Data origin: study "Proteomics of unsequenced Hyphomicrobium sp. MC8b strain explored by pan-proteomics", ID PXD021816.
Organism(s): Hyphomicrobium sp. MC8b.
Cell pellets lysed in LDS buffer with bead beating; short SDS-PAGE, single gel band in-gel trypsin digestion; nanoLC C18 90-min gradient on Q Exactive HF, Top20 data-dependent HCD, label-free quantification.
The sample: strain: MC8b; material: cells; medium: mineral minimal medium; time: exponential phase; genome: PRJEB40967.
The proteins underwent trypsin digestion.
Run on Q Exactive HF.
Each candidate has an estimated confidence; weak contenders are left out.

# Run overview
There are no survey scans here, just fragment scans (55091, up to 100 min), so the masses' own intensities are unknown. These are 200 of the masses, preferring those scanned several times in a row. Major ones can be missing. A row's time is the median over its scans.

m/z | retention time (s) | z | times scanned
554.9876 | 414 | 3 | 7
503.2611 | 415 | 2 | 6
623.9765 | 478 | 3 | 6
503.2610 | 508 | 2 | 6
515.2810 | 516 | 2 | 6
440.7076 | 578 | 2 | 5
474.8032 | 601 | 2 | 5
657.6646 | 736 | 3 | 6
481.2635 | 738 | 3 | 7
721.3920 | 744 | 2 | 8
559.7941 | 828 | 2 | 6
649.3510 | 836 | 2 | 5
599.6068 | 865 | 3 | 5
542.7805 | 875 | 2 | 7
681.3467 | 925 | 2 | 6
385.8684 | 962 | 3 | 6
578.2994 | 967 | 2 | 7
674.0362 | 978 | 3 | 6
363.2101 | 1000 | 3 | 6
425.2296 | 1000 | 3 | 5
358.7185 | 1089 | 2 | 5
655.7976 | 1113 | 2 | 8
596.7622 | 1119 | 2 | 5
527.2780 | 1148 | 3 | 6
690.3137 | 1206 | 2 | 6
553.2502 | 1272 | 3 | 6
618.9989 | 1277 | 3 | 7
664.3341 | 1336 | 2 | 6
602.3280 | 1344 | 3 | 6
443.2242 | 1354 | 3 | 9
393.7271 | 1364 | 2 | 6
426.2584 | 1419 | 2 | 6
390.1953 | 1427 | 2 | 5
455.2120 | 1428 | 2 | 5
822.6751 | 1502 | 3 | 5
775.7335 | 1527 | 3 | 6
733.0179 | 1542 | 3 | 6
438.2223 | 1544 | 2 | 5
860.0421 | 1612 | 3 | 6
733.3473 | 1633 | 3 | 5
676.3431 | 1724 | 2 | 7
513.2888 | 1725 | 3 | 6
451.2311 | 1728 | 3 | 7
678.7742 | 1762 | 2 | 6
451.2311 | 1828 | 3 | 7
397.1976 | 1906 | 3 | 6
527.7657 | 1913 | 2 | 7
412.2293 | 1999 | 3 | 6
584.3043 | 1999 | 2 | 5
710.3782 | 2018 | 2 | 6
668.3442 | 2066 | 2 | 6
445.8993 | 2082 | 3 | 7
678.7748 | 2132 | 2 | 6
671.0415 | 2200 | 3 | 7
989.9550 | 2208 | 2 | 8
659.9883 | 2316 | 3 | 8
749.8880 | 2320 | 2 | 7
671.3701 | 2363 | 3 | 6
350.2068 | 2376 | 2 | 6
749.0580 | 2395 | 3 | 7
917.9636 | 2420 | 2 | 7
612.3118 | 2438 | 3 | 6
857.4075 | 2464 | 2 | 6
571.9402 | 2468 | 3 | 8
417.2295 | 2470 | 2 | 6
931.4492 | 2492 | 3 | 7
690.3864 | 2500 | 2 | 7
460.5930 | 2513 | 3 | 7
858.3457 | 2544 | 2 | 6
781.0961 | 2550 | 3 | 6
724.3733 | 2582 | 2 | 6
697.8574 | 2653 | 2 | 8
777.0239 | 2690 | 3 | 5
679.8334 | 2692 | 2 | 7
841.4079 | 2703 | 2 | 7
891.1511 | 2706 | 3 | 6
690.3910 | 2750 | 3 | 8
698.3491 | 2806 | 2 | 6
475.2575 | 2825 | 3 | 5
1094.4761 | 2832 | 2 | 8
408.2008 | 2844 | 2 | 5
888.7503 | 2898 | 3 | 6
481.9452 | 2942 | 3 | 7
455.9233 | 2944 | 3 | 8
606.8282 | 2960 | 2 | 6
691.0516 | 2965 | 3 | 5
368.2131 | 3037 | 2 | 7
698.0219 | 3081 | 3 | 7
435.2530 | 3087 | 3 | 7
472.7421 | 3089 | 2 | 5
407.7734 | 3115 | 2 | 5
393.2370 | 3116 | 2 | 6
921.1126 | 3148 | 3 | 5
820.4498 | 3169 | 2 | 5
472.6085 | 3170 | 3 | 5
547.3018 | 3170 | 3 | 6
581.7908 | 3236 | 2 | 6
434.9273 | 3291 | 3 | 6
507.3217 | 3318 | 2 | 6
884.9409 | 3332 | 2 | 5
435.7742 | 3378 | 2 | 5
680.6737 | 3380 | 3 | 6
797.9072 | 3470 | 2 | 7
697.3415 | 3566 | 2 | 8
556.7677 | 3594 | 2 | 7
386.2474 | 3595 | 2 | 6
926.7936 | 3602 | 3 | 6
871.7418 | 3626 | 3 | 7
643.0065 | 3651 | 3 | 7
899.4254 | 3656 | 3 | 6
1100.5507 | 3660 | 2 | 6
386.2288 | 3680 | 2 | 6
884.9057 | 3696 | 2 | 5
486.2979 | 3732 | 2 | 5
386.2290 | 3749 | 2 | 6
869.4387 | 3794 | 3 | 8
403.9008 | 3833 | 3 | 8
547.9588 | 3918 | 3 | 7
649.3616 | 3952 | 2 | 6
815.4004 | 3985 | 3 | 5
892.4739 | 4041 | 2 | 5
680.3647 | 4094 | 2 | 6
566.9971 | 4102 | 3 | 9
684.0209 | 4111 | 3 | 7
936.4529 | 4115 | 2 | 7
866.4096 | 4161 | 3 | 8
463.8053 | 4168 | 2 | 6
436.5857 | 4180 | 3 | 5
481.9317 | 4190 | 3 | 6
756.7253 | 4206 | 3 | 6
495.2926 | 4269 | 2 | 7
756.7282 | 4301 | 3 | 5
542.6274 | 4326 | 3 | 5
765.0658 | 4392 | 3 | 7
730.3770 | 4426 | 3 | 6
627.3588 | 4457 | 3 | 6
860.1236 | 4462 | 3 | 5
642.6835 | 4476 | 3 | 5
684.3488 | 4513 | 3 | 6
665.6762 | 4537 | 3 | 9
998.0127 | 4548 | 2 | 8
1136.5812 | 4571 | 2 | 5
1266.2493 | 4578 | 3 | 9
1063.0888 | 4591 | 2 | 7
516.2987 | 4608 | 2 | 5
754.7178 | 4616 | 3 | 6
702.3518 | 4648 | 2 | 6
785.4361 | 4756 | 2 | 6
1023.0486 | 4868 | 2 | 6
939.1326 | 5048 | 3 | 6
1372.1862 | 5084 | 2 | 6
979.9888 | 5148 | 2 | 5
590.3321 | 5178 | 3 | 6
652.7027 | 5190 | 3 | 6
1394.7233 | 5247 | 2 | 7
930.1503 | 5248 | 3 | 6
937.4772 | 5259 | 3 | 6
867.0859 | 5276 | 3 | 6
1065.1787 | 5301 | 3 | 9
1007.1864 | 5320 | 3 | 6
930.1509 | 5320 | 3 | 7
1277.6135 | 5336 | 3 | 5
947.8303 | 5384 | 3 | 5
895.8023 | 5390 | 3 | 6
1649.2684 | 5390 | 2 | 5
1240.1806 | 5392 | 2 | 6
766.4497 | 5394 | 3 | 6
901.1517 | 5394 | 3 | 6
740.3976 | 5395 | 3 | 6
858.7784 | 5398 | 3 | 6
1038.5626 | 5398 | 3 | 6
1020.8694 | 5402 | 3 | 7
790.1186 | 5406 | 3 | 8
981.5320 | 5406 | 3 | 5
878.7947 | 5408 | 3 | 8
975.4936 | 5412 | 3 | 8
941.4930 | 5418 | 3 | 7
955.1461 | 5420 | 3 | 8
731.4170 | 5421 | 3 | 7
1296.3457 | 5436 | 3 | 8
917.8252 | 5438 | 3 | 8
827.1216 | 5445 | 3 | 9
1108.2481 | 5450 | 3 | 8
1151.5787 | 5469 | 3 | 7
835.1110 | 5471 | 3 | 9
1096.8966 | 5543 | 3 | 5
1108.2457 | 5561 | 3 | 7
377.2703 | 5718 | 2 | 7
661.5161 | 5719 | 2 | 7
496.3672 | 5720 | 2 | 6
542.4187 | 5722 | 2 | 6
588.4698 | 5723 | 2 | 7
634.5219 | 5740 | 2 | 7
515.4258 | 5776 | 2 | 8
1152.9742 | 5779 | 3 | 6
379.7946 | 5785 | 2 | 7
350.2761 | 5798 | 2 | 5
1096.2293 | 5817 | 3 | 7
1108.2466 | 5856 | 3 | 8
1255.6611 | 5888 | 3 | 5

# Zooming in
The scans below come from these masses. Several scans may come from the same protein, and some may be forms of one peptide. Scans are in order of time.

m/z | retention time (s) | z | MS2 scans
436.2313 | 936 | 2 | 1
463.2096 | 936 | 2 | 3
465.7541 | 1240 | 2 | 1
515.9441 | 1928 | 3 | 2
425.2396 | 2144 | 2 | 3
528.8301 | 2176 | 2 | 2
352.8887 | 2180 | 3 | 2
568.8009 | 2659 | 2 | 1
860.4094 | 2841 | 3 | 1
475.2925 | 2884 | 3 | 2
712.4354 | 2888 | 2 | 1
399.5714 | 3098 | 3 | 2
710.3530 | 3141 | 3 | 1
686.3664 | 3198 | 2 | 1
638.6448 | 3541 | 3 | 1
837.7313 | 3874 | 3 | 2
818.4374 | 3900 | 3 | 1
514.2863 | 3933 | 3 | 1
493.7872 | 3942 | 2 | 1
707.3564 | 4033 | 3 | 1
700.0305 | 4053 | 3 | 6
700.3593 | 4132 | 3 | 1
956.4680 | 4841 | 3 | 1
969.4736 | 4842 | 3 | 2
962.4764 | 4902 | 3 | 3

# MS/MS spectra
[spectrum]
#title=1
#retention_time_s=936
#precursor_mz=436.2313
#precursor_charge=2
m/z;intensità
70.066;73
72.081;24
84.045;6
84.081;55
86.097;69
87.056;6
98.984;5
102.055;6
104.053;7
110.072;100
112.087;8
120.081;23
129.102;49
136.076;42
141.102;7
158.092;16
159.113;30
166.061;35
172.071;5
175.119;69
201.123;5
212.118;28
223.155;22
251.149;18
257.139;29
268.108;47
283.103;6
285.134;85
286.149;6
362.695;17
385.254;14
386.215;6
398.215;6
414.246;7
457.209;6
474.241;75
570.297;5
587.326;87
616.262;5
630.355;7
Call: FHLGNGAR, 0.80
Protein: Malonyl-CoA decarboxylase (HYPDE_30108, N0BAZ1, Hyphomicrobium denitrificans), if the peptide is right
Assigned peaks: y1 +R 175.119 | y5 474.241 | y6 +L 587.326 | y7^2 +H 362.695 | b2 +FH 285.134 | b3 +L 398.215 | y1-NH3 158.092 | y3-NH3 286.149 | y5-NH3 457.209 | y6-NH3 570.297 | a2 257.139 | GN internal 172.071 | HL-CO internal 223.155 | HL internal 251.149 | immonium L/I 86.097 | immonium N 87.056 | immonium H 110.072 | immonium R-NH3 112.087 | immonium F 120.081

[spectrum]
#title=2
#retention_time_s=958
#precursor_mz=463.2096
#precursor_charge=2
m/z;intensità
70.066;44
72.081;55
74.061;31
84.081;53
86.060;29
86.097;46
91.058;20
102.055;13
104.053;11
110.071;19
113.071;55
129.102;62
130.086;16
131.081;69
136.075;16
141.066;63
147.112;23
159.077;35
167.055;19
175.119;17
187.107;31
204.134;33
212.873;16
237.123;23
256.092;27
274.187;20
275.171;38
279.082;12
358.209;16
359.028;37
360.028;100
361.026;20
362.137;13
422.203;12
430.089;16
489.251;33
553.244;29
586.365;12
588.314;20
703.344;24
Call: GTDVMM(ox)AGK, 0.85; alternatively GTDVM(ox)MAGK, 0.10
Protein: Adenosylhomocysteinase (ahcY, A0A1I7MV39, Hyphomicrobium facile)
Assigned peaks (best match): y1 +K 147.112 | y2 +G 204.134 | y3 +A 275.171 | y4 +M(ox) 422.203 | y5 +M 553.244 | b2 +GT 159.077 | y1-H2O 129.102 | y1-NH3 130.086 | y2-NH3 187.107 | y4-CH4SO 358.209 | y5-CH4SO 489.251 | y6-CH4SO 588.314 | y7-CH4SO 703.344 | b2-H2O 141.066 | b3-H2O 256.092 | a2 131.081 | immonium V 72.081 | immonium T 74.061 | immonium K-NH3 84.081 | immonium M 104.053

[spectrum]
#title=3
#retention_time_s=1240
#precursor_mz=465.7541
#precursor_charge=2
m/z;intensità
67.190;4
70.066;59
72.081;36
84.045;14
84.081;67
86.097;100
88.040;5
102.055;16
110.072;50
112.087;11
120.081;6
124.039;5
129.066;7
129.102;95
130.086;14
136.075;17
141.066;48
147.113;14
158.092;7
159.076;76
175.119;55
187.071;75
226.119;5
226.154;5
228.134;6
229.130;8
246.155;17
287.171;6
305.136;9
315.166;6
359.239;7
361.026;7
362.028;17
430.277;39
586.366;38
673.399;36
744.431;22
Call: GEASGVAIAR, 0.99
Protein: Malonyl-CoA decarboxylase (HYPDE_30108, N0BAZ1, Hyphomicrobium denitrificans)
Assigned peaks: y1 +R 175.119 | y2 +A 246.155 | y3 +I 359.239 | y4 +A 430.277 | y6 +GV 586.366 | y7 +S 673.399 | y8 +A 744.431 | b2 +GE 187.071 | y1-NH3 158.092 | y2-NH3 229.130 | a2 159.076 | GVA internal 228.134 | ASGV internal 315.166 | immonium V 72.081 | immonium E-H2O 84.045 | immonium L/I 86.097 | immonium E 102.055 | immonium R-NH3 112.087

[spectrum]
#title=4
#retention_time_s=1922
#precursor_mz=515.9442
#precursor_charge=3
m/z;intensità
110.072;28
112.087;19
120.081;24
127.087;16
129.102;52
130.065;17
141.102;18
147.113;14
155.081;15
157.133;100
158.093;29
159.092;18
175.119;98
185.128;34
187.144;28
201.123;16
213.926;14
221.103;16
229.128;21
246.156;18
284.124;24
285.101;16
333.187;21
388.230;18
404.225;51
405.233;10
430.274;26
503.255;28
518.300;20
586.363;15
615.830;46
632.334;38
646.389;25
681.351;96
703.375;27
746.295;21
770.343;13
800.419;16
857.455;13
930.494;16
Compared with scan 3, this peptide measures about 615.32 Da heavier. The peaks in common include scan 3's y1, y2, y4 and y6.
Call: ALMSGRGEASGVAIAR, 0.90
Protein: Malonyl-CoA decarboxylase (HYPDE_30108, N0BAZ1, Hyphomicrobium denitrificans)
Assigned peaks: y1 +R 175.119 | y2 +A 246.156 | y4 +AI 430.274 | y6 +GV 586.363 | y10 930.494 | y13^2 +SGR 615.830 | y14^2 +M 681.351 | b2 +AL 185.128 | y1-NH3 158.093 | y2-NH3 229.128 | a2 157.133 | immonium R-NH3 112.087

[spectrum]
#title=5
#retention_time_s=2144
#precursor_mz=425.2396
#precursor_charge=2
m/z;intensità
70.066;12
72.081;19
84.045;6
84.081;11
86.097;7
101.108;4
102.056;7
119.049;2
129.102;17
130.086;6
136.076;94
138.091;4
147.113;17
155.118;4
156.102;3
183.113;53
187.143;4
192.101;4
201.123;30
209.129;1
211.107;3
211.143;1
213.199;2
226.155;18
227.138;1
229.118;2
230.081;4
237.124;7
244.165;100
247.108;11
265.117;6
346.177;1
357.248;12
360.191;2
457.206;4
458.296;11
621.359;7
Call: EVYTLPK, 0.99
Protein: Adenosylhomocysteinase (ahcY, A0A1I7MV39, Hyphomicrobium facile)
Assigned peaks: y1 +K 147.113 | y2 +P 244.165 | y3 +L 357.248 | y4 +T 458.296 | y5 +Y 621.359 | b2 +EV 229.118 | y1-H2O 129.102 | y1-NH3 130.086 | y2-H2O 226.155 | y2-NH3 227.138 | b2-H2O 211.107 | a1 102.056 | a2 201.123 | LP internal 211.143 | YT-CO internal 237.124 | YT-H2O internal 247.108 | YT internal 265.117 | immonium P 70.066 | immonium V 72.081 | immonium E-H2O 84.045 | immonium K-NH3 84.081 | immonium L/I 86.097 | immonium K 101.108 | immonium Y 136.076

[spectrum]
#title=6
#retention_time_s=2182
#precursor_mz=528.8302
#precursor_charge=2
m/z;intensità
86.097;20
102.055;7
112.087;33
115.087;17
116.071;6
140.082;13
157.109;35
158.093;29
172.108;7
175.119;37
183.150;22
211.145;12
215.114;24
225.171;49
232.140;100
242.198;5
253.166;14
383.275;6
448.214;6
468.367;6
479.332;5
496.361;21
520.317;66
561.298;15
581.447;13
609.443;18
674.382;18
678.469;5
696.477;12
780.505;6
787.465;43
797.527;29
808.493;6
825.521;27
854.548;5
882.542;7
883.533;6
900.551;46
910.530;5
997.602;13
Call: RIILLSEGR, 0.99
Protein: Adenosylhomocysteinase (ahcY, A0A1I7MV39, Hyphomicrobium facile)
Assigned peaks: y1 +R 175.119 | y2 +G 232.140 | y4 +SE 448.214 | y5 +L 561.298 | y6 +L 674.382 | y7 +I 787.465 | y8 +I 900.551 | b3 +RII 383.275 | b4 +L 496.361 | b5 +L 609.443 | b6 +S 696.477 | b7 +E 825.521 | b8 +G 882.542 | y1-H2O 157.109 | y1-NH3 158.093 | y2-NH3 215.114 | b2-NH3 253.166 | b4-NH3 479.332 | b6-H2O 678.469 | b7-NH3 808.493 | a2 242.198 | a4 468.367 | a5 581.447 | a7 797.527 | a8 854.548 | parent-NH3^2 520.317 | immonium L/I 86.097 | immonium E 102.055 | immonium R-NH3 112.087

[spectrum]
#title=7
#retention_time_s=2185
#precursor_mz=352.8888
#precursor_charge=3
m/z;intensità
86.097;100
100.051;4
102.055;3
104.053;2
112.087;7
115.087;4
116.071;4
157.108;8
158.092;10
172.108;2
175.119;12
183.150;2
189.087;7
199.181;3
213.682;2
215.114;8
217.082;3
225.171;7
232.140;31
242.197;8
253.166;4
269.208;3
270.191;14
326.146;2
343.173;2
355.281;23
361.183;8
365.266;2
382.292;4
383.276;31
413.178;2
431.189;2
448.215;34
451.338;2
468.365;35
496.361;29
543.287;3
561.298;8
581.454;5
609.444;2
The same neutral mass as scan 6, at another charge and at about the same time. Recurring here: scan 6's b3, b4, b5, y1, y2, y4 and y5.
Call: RIILLSEGR, 0.99
Protein: Adenosylhomocysteinase (ahcY, A0A1I7MV39, Hyphomicrobium facile)
Assigned peaks: y1 +R 175.119 | y2 +G 232.140 | y3 +E 361.183 | y4 +S 448.215 | y5 +L 561.298 | b2 +RI 270.191 | b3 +I 383.276 | b4 +L 496.361 | b5 +L 609.444 | y1-H2O 157.108 | y1-NH3 158.092 | y2-NH3 215.114 | y3-H2O 343.173 | y4-NH3 431.189 | y5-H2O 543.287 | b2-NH3 253.166 | b3-H2O 365.266 | a2 242.197 | a3 355.281 | a4 468.365 | SE-CO internal 189.087 | SE internal 217.082 | immonium L/I 86.097 | immonium E 102.055 | immonium R-NH3 112.087

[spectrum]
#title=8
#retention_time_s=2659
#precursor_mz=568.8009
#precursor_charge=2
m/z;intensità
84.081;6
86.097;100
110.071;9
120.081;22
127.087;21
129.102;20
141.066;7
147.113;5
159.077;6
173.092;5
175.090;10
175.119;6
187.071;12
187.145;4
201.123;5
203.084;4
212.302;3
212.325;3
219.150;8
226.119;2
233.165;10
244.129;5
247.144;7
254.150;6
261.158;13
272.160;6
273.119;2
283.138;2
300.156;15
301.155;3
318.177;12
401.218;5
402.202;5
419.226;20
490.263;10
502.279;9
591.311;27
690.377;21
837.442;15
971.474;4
Call: ADIFVTATGNK, 0.99
Protein: Adenosylhomocysteinase (ahcY, A0A1I7MV39, Hyphomicrobium facile)
Assigned peaks: y1 +K 147.113 | y2 +N 261.158 | y3 +G 318.177 | y4 +T 419.226 | y5 +A 490.263 | y6 +T 591.311 | y7 +V 690.377 | y8 +F 837.442 | b2 +AD 187.071 | b3 +I 300.156 | y1-H2O 129.102 | y2-NH3 244.129 | y3-NH3 301.155 | y4-H2O 401.218 | y4-NH3 402.202 | a2 159.077 | a3 272.160 | TA internal 173.092 | VT internal 201.123 | FV-CO internal 219.150 | FV internal 247.144 | TGN internal 273.119 | immonium K-NH3 84.081 | immonium L/I 86.097 | immonium F 120.081

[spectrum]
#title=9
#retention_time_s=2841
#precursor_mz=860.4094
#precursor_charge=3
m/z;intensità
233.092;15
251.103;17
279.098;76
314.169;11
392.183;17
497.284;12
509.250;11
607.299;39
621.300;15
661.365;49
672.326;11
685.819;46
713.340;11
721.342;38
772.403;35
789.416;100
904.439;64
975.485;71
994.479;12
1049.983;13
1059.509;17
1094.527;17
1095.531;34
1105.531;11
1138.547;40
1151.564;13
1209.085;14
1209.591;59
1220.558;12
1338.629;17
Call: YDLAEIERNHEAYAQDGTVAASR, 0.90
Protein: Malonyl-CoA decarboxylase (HYPDE_30108, N0BAZ1, Hyphomicrobium denitrificans)
Assigned peaks: y7 661.365 | y9 +QD 904.439 | y10 +A 975.485 | y11 +Y 1138.547 | y12 +A 1209.591 | y13 +E 1338.629 | y18^2 994.479 | y20^2 +AE 1094.527 | b2 +YD 279.098 | b3 +L 392.183 | b10^2 621.300 | b11^2 +E 685.819 | b12^2 +A 721.342 | y19-H2O^2 1049.983 | a2 251.103 | LAE internal 314.169

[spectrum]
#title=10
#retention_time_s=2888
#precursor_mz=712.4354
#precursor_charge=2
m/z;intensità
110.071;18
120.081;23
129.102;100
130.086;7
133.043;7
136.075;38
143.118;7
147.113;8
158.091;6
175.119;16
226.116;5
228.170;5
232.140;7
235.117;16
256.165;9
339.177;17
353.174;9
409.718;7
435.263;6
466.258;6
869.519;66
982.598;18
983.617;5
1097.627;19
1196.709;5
Call: VKVDLPGIKIEGR, 0.98
Protein: Uncharacterized protein (SAMN04488557_0418, A0A1I7MV72, Hyphomicrobium facile)
Assigned peaks: y1 +R 175.119 | y2 +G 232.140 | y8 869.519 | y8^2 435.263 | y9 +L 982.598 | y10 +D 1097.627 | y11 +V 1196.709 | b2 +VK 228.170 | y1-NH3 158.091

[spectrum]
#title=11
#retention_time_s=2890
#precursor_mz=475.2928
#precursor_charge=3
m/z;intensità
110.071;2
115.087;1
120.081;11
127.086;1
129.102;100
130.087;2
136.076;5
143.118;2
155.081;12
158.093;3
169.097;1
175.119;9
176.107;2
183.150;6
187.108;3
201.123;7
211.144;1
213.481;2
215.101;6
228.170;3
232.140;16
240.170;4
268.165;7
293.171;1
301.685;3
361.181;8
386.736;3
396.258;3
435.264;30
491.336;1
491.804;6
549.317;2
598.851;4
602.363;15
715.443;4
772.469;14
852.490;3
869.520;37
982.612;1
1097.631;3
Same neutral mass as scan 10, in a different charge state and at about the same time. The peaks in common include scan 10's b2, y1, y2, y8, y8^2, y9 and y10.
Call: VKVDLPGIKIEGR, 0.98
Protein: Uncharacterized protein (SAMN04488557_0418, A0A1I7MV72, Hyphomicrobium facile)
Assigned peaks: y1 +R 175.119 | y2 +G 232.140 | y3 +E 361.181 | y5 +KI 602.363 | y5^2 301.685 | y6 +I 715.443 | y7 +G 772.469 | y7^2 386.736 | y8 +P 869.520 | y8^2 435.264 | y9 +L 982.612 | y9^2 491.804 | y10 +D 1097.631 | y10^2 549.317 | y11^2 +V 598.851 | b2 +VK 228.170 | y1-NH3 158.093 | y5-NH3^2 293.171 | y8-NH3 852.490 | b2-NH3 211.144 | PG-CO internal 127.086 | PG internal 155.081 | VD-CO internal 187.108 | VD internal 215.101 | LPG internal 268.165 | PGIK internal 396.258

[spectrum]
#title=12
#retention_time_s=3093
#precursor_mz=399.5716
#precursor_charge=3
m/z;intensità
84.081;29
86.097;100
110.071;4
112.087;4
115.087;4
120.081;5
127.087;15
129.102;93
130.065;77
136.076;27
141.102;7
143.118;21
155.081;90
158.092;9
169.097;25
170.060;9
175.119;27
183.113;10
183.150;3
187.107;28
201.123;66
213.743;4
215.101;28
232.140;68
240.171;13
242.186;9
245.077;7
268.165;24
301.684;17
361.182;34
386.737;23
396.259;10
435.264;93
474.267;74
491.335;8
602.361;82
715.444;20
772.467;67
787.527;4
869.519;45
Relative to scan 10, the neutral mass is about 227.16 Da lighter. Recurring here: that scan's y1, y2, y8 and y8^2.
Call: VDLPGIKIEGR, 0.99
Protein: Uncharacterized protein (SAMN04488557_0418, A0A1I7MV72, Hyphomicrobium facile)
Assigned peaks: y1 +R 175.119 | y2 +G 232.140 | y3 +E 361.182 | y4 +I 474.267 | y5 +K 602.361 | y5^2 301.684 | y6 +I 715.444 | y7 +G 772.467 | y7^2 386.737 | y8 +P 869.519 | y8^2 435.264 | b2 +VD 215.101 | y1-NH3 158.092 | a2 187.107 | PG-CO internal 127.087 | PG internal 155.081 | IK internal 242.186 | LPG internal 268.165 | PGIK internal 396.259 | immonium K-NH3 84.081 | immonium L/I 86.097 | immonium R-NH3 112.087

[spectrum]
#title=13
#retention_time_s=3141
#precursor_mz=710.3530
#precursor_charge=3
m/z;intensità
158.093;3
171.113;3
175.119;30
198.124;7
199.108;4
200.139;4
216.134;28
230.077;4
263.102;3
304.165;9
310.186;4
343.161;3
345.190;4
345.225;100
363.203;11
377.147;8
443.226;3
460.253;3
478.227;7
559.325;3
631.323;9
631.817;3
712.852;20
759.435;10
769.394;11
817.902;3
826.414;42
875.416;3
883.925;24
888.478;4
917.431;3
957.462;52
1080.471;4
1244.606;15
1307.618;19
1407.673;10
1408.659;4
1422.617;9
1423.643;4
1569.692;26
Call: SKFDNLYGC(cam)RESLVDGIR, 0.99
Protein: Adenosylhomocysteinase (ahcY, A0A1I7MV39, Hyphomicrobium facile)
Assigned peaks: y1 +R 175.119 | y3 +GI 345.225 | y4 +D 460.253 | y5 +V 559.325 | y7 +SL 759.435 | y8 +E 888.478 | y11^2 +GC(cam)R 631.323 | y12^2 +Y 712.852 | y13^2 +L 769.394 | y14^2 +N 826.414 | y15^2 +D 883.925 | y16^2 +F 957.462 | b2 +SK 216.134 | b3 +F 363.203 | b4 +D 478.227 | y1-NH3 158.093 | y4-NH3 443.226 | y11-NH3 1244.606 | y12-NH3 1407.673 | y14-NH3^2 817.902 | y15-NH3^2 875.416 | b2-H2O 198.124 | b2-NH3 199.108 | b3-H2O 345.190 | GI internal 171.113 | DN internal 230.077 | FD internal 263.102 | DNL internal 343.161 | FDN internal 377.147

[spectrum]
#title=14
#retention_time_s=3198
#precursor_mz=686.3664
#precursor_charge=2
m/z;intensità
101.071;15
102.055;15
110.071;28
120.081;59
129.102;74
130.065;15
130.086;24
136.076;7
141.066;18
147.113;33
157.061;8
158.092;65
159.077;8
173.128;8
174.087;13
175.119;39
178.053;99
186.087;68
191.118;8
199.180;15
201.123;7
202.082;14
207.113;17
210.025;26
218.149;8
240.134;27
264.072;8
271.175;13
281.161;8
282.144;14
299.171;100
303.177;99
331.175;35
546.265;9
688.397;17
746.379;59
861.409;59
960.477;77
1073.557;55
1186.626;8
Call: NALLVDSIQDQR, 0.99
Protein: Chemotaxis protein CheA (HYPDE_38518, N0B8L4, Hyphomicrobium denitrificans)
Assigned peaks: y1 +R 175.119 | y2 +Q 303.177 | y4 +QD 546.265 | y6 +SI 746.379 | y7 +D 861.409 | y8 +V 960.477 | y9 +L 1073.557 | b2 +NA 186.087 | b3 +L 299.171 | b3-H2O 281.161 | b3-NH3 282.144 | a2 158.092 | a3 271.175 | SI-CO internal 173.128 | SI internal 201.123 | immonium Q 101.071

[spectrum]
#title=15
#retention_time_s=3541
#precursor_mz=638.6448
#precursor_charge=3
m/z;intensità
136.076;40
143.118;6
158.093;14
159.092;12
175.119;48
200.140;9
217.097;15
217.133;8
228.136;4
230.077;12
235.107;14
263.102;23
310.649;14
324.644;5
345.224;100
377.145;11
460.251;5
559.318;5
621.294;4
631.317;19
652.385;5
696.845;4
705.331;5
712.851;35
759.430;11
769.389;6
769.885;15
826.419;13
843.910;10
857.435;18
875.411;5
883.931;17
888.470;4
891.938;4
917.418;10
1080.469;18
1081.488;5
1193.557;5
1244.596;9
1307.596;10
Relative to scan 13, this peptide measures about 215.12 Da lighter. Shared peaks include that scan's y5, y7, y8, y11^2, y12^2, y13^2, y14^2 and y15^2. Shifted by that mass: scan 13's b4 to 263.102 (b2 here).
Call: FDNLYGC(cam)RESLVDGIR, 0.99
Protein: Adenosylhomocysteinase (ahcY, A0A1I7MV39, Hyphomicrobium facile)
Assigned peaks: y1 +R 175.119 | y3 +GI 345.224 | y4 +D 460.251 | y5 +V 559.318 | y7 +SL 759.430 | y8 +E 888.470 | y11^2 +GC(cam)R 631.317 | y12^2 +Y 712.851 | y13^2 +L 769.389 | y14^2 +N 826.419 | y15^2 +D 883.931 | b2 +FD 263.102 | b3 +N 377.145 | y1-NH3 158.093 | y11-NH3 1244.596 | y15-NH3^2 875.411 | a2 235.107 | NL-CO internal 200.140 | NL internal 228.136 | DN internal 230.077 | immonium Y 136.076

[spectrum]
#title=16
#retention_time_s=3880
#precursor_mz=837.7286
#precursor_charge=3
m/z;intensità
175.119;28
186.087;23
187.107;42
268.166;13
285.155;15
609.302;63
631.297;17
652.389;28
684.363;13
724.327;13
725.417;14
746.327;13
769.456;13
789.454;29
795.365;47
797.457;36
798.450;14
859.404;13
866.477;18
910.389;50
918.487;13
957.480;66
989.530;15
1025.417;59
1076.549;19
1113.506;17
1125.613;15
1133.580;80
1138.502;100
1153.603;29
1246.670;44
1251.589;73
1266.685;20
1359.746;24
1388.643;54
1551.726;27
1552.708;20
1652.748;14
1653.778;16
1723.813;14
Call: VTIGQDGTSTYHLLDDADTTMTR, 0.99
Assigned peaks: y1 +R 175.119 | y5 609.302 | y6 +D 724.327 | y7 +A 795.365 | y8 +D 910.389 | y9 +D 1025.417 | y10 +L 1138.502 | y11 +L 1251.589 | y12 +H 1388.643 | y14 +TY 1652.748 | b9 859.404 | GQ internal 186.087
Likely co-fragmented peptide: ELRDGLIC(cam)PVLIGSAEHGHGILR/3 at m/z 838.11, with y6 652.389 | b6 684.363 | y8 918.487 | b8 957.480 | y9 989.530 | y11 1133.580 | b10 1153.603 | y12 1246.670 | b11 1266.685 | y13 1359.746

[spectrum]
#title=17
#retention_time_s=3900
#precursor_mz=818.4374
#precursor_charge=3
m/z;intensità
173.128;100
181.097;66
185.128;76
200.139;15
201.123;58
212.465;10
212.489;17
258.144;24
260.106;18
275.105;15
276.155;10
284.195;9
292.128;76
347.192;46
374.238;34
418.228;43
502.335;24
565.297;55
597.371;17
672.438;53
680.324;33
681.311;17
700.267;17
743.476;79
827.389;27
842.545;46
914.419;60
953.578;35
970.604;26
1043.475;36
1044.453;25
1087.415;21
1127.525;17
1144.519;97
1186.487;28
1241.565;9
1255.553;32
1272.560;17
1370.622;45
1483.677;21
Call: AIVC(cam)NIGHFDNEIQVAGLKNLK, 0.99
Protein: Adenosylhomocysteinase (ahcY, A0A1I7MV39, Hyphomicrobium facile)
Assigned peaks: y3 +NLK 374.238 | y4 +K 502.335 | y6 +GL 672.438 | y7 +A 743.476 | y8 +V 842.545 | y9 +Q 970.604 | b2 +AI 185.128 | b3 +V 284.195 | b10 1127.525 | b11 +N 1241.565 | b12 +E 1370.622 | b13 +I 1483.677 | y9-NH3 953.578

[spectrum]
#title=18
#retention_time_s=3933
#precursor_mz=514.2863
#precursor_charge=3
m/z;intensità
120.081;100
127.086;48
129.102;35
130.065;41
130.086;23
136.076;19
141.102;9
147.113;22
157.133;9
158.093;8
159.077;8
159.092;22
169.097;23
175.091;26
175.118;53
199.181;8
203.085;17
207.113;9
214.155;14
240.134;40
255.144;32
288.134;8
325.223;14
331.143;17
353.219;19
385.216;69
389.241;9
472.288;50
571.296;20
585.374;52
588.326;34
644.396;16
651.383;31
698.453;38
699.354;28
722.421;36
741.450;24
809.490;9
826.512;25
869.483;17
Call: RIDWQTPAAILEK, 0.99
Protein: Malonyl-CoA decarboxylase (HYPDE_30108, N0BAZ1, Hyphomicrobium denitrificans)
Assigned peaks: y1 +K 147.113 | y3 +LE 389.241 | y6 +AAI 644.396 | y7 +P 741.450 | b3 +RID 385.216 | b4 +W 571.296 | b5 +Q 699.354 | y1-H2O 129.102 | y1-NH3 130.086 | b2-NH3^2 127.086 | PAA internal 240.134 | PAAI internal 353.219 | immonium W 159.092
Likely co-fragmented peptide: AMQLLSLPR/2 at m/z 514.80, with y1 175.118 | b2 203.085 | b3 331.143 | y4 472.288 | y6 698.453 | y7 826.512

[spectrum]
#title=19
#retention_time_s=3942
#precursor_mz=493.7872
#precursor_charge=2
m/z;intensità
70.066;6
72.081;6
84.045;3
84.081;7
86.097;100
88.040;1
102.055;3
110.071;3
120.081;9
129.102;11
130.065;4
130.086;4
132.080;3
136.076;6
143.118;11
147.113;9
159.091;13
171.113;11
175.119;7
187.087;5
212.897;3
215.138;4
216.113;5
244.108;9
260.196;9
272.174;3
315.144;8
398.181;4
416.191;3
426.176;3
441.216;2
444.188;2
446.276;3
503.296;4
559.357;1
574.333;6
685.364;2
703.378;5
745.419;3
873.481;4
Call: LGLEAGWIK, 0.99
Protein: 3-oxopimeloyl-[acyl-carrier-protein] synthase (bioZ, A0A1I7NS76, Hyphomicrobium facile)
Assigned peaks: y1 +K 147.113 | y2 +I 260.196 | y3 +W 446.276 | y4 +G 503.296 | y5 +A 574.333 | y6 +E 703.378 | y8 +GL 873.481 | b2 +LG 171.113 | y1-H2O 129.102 | y1-NH3 130.086 | y6-H2O 685.364 | a2 143.118 | GW-CO internal 216.113 | GW internal 244.108 | AGW internal 315.144 | EAGW internal 444.188 | immonium E-H2O 84.045 | immonium K-NH3 84.081 | immonium L/I 86.097 | immonium E 102.055 | immonium W 159.091

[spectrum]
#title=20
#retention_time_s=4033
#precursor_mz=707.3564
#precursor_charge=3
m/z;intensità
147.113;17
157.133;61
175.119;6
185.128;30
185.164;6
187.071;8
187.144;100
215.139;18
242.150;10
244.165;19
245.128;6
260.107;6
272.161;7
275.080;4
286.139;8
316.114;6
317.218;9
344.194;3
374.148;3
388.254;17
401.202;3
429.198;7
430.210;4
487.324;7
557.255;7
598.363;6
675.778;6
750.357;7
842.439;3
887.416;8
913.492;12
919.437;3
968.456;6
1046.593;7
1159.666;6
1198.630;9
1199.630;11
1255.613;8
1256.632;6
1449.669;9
Call: no reliable match

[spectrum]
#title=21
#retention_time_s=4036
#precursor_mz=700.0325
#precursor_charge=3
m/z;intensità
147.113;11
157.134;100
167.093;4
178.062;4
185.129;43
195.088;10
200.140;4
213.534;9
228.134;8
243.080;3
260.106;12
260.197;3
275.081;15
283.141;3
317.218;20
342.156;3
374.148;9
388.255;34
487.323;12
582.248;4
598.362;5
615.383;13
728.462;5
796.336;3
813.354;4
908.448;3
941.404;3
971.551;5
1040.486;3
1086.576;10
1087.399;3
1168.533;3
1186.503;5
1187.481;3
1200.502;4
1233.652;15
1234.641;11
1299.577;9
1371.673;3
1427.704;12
Relative to scan 17, the neutral mass is about 355.21 Da lighter. Recurring here: that scan's b2. Shifted by that mass: scan 17's y6 to 317.218 (y3 here), y7 to 388.255 (y4 here), y8 to 487.323 (y5 here), y9 to 615.383 (y6 here).
Call: AIVC(cam)NIGHFDNEIQVAGLK, 0.99
Protein: Adenosylhomocysteinase (ahcY, A0A1I7MV39, Hyphomicrobium facile)
Assigned peaks: y1 +K 147.113 | y2 +L 260.197 | y3 +G 317.218 | y4 +A 388.255 | y5 +V 487.323 | y6 +Q 615.383 | y7 +I 728.462 | y9 +NE 971.551 | y10 +D 1086.576 | y11 +F 1233.652 | b2 +AI 185.129 | y6-NH3 598.362 | a2 157.134 | GH-CO internal 167.093 | GH internal 195.088 | NI-CO internal 200.140 | NI internal 228.134 | VC(cam) internal 260.106 | C(cam)N internal 275.081 | GHF internal 342.156 | VC(cam)N internal 374.148

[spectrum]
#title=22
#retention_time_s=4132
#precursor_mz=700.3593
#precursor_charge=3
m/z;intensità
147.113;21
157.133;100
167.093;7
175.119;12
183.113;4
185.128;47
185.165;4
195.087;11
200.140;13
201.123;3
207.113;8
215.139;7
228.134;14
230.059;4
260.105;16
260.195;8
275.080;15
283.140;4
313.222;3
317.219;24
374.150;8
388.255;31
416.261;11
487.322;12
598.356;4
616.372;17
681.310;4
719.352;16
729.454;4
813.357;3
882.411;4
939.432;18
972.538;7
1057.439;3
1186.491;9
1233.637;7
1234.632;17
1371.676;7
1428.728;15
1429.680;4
Against scan 21, this peptide measures about 0.98 Da heavier. Shared peaks include scan 21's b2, y1, y2, y3, y4 and y5. Moved by the same mass: scan 21's y6 to 616.372, y7 to 729.454, y9 to 972.538, y11 to 1234.632.
Call: AIVC(cam)NIGHFDNEIQ(deam)VAGLK, 0.98
Protein: Adenosylhomocysteinase (ahcY, A0A1I7MV39, Hyphomicrobium facile)
Assigned peaks: y1 +K 147.113 | y2 +L 260.195 | y3 +G 317.219 | y4 +A 388.255 | y5 +V 487.322 | y6 +Q(deam) 616.372 | y7 +I 729.454 | y9 +NE 972.538 | y11 +FD 1234.632 | y12 +H 1371.676 | y13 +G 1428.728 | b2 +AI 185.128 | a2 157.133 | GH-CO internal 167.093 | GH internal 195.087 | NI-CO internal 200.140 | NI internal 228.134 | VC(cam) internal 260.105 | C(cam)N internal 275.080 | VC(cam)N internal 374.150

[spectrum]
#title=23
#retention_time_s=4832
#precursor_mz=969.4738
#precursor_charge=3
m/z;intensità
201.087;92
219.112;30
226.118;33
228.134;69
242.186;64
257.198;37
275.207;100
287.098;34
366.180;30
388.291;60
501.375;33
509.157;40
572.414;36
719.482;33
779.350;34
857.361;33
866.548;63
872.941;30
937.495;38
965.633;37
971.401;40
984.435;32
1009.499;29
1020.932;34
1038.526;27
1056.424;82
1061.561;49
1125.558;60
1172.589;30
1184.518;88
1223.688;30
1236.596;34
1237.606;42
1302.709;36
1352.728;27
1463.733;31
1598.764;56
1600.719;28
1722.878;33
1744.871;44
Call: AENGDTAFLDKPGSEEEEVFFALLKK, carrying a sodium ion in place of a proton (+21.982 Da) at an undetermined site, 0.40
Protein: Adenosylhomocysteinase (ahcY, A0A1I7MV39, Hyphomicrobium facile), if the peptide is right
Assigned peaks: y2 +KK 275.207 | y3 +L 388.291 | y4 +L 501.375 | y5 +A 572.414 | y6 +F 719.482 | y7 +F 866.548 | y10 +EEV 1223.688 | y11 +E 1352.728 | y15 1722.878 | b2 +AE 201.087 | b10 1056.424 | b11 +K 1184.518 | b18^2 971.401 | b19^2 +V 1020.932 | y2-H2O 257.198 | AF internal 219.112 | LK internal 242.186 | NGD internal 287.098 | FFA internal 366.180

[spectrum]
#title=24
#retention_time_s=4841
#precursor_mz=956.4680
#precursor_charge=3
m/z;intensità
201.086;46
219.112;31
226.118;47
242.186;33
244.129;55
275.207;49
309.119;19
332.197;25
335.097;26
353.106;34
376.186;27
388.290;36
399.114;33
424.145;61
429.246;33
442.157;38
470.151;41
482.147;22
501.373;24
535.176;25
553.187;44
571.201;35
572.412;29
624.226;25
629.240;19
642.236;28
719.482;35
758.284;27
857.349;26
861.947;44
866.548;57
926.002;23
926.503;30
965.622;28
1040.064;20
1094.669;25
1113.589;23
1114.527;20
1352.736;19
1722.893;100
Call: AEN(-nh3)GDTAFLDKPGSEEEEVFFALLKK, 0.70
Protein: Adenosylhomocysteinase (ahcY, A0A1I7MV39, Hyphomicrobium facile), if the peptide is right
Assigned peaks: y2 +KK 275.207 | y3 +L 388.290 | y4 +L 501.373 | y5 +A 572.412 | y6 +F 719.482 | y7 +F 866.548 | y8 +V 965.622 | y9 +E 1094.669 | y11 +EE 1352.736 | y15 1722.893 | y15^2 861.947 | y16^2 +K 926.002 | y18^2 +LD 1040.064 | y19^2 +F 1113.589 | b2 +AE 201.086 | b5 +N(-nh3)GD 470.151 | b6 +T 571.201 | b7 +A 642.236 | b6-H2O 553.187 | b7-H2O 624.226 | a5 442.157 | AF internal 219.112 | LK internal 242.186 | DK internal 244.129 | AFL internal 332.197 | FLD internal 376.186 | EN(-nh3)GD internal 399.114 | PGSEEE internal 629.240 | y16^2 iso1 926.503

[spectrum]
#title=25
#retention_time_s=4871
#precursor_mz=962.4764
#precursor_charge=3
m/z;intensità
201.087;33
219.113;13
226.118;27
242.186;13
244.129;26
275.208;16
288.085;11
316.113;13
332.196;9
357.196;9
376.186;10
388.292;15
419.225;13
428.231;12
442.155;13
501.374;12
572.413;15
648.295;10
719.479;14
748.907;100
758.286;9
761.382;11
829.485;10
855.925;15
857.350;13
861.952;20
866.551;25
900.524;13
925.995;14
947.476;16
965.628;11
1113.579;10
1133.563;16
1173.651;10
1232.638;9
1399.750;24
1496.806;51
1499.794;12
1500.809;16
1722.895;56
Call: AEN(deam)GDTAFLDKPGSEEEEVFFALLKK, 0.90
Protein: Adenosylhomocysteinase (ahcY, A0A1I7MV39, Hyphomicrobium facile)
Assigned peaks: y2 +KK 275.208 | y3 +L 388.292 | y4 +L 501.374 | y5 +A 572.413 | y6 +F 719.479 | y7 +F 866.551 | y8 +V 965.628 | y15 1722.895 | y15^2 861.952 | y16^2 +K 925.995 | y19^2 +FLD 1113.579 | b2 +AE 201.087 | b3 +N(deam) 316.113 | N(deam)GD internal 288.085 | AFL internal 332.196 | FLD internal 376.186

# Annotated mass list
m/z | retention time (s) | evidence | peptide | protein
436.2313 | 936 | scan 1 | FHLGNGAR (uncertain) | Malonyl-CoA decarboxylase (N0BAZ1), if the peptide is right
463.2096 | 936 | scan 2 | GTDVMM(ox)AGK (site uncertain) | ahcY
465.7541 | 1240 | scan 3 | GEASGVAIAR | Malonyl-CoA decarboxylase (N0BAZ1)
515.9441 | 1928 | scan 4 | ALMSGRGEASGVAIAR | Malonyl-CoA decarboxylase (N0BAZ1)
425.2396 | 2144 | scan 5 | EVYTLPK | ahcY
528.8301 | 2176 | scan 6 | RIILLSEGR | ahcY
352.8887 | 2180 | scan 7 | RIILLSEGR | ahcY
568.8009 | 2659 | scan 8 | ADIFVTATGNK | ahcY
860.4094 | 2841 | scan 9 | YDLAEIERNHEAYAQDGTVAASR | Malonyl-CoA decarboxylase (N0BAZ1)
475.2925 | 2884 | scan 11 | VKVDLPGIKIEGR | Uncharacterized protein (A0A1I7MV72)
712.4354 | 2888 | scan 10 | VKVDLPGIKIEGR | Uncharacterized protein (A0A1I7MV72)
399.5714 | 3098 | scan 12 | VDLPGIKIEGR | Uncharacterized protein (A0A1I7MV72)
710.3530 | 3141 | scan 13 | SKFDNLYGC(cam)RESLVDGIR | ahcY
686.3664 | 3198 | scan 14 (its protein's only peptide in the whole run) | NALLVDSIQDQR | Chemotaxis protein CheA (N0B8L4) (rests on one peptide)
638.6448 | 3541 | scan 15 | FDNLYGC(cam)RESLVDGIR | ahcY
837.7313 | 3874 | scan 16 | VTIGQDGTSTYHLLDDADTTMTR | -
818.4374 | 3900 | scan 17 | AIVC(cam)NIGHFDNEIQVAGLKNLK | ahcY
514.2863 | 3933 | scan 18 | RIDWQTPAAILEK | Malonyl-CoA decarboxylase (N0BAZ1)
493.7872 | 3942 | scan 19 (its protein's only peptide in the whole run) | LGLEAGWIK | bioZ (rests on one peptide)
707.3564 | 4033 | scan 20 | unknown | -
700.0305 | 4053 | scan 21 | AIVC(cam)NIGHFDNEIQVAGLK | ahcY
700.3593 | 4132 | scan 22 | AIVC(cam)NIGHFDNEIQ(deam)VAGLK | ahcY
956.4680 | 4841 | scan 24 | AEN(-nh3)GDTAFLDKPGSEEEEVFFALLKK (uncertain) | ahcY, if the peptide is right
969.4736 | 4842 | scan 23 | AENGDTAFLDKPGSEEEEVFFALLKK plus a sodium ion in place of a proton (+21.982 Da), site not determined (only a guess) | ahcY, if the peptide is right
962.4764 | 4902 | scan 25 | AEN(deam)GDTAFLDKPGSEEEEVFFALLKK | ahcY

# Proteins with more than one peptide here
- Scans 2, 5, 6, 7, 8, 13, 15, 17, 21, 22 and 25: 9 peptides of Adenosylhomocysteinase (ahcY, A0A1I7MV39, Hyphomicrobium facile). These scans cover residues 147-172, 226-243, 245-253, 308-318, 333-354, 372-380 and 419-425 of its 469 residues. Scans 23 and 24 may belong here too.
- Scans 3, 4, 9 and 18: 4 peptides of Malonyl-CoA decarboxylase (HYPDE_30108, N0BAZ1, Hyphomicrobium denitrificans). These scans cover residues 44-59, 176-188 and 418-440 of its 479 residues. Scan 1 may belong here too.
- Scans 10, 11 and 12: 2 peptides of Uncharacterized protein (SAMN04488557_0418, A0A1I7MV72, Hyphomicrobium facile). These scans cover residues 30-42 of its 42 residues.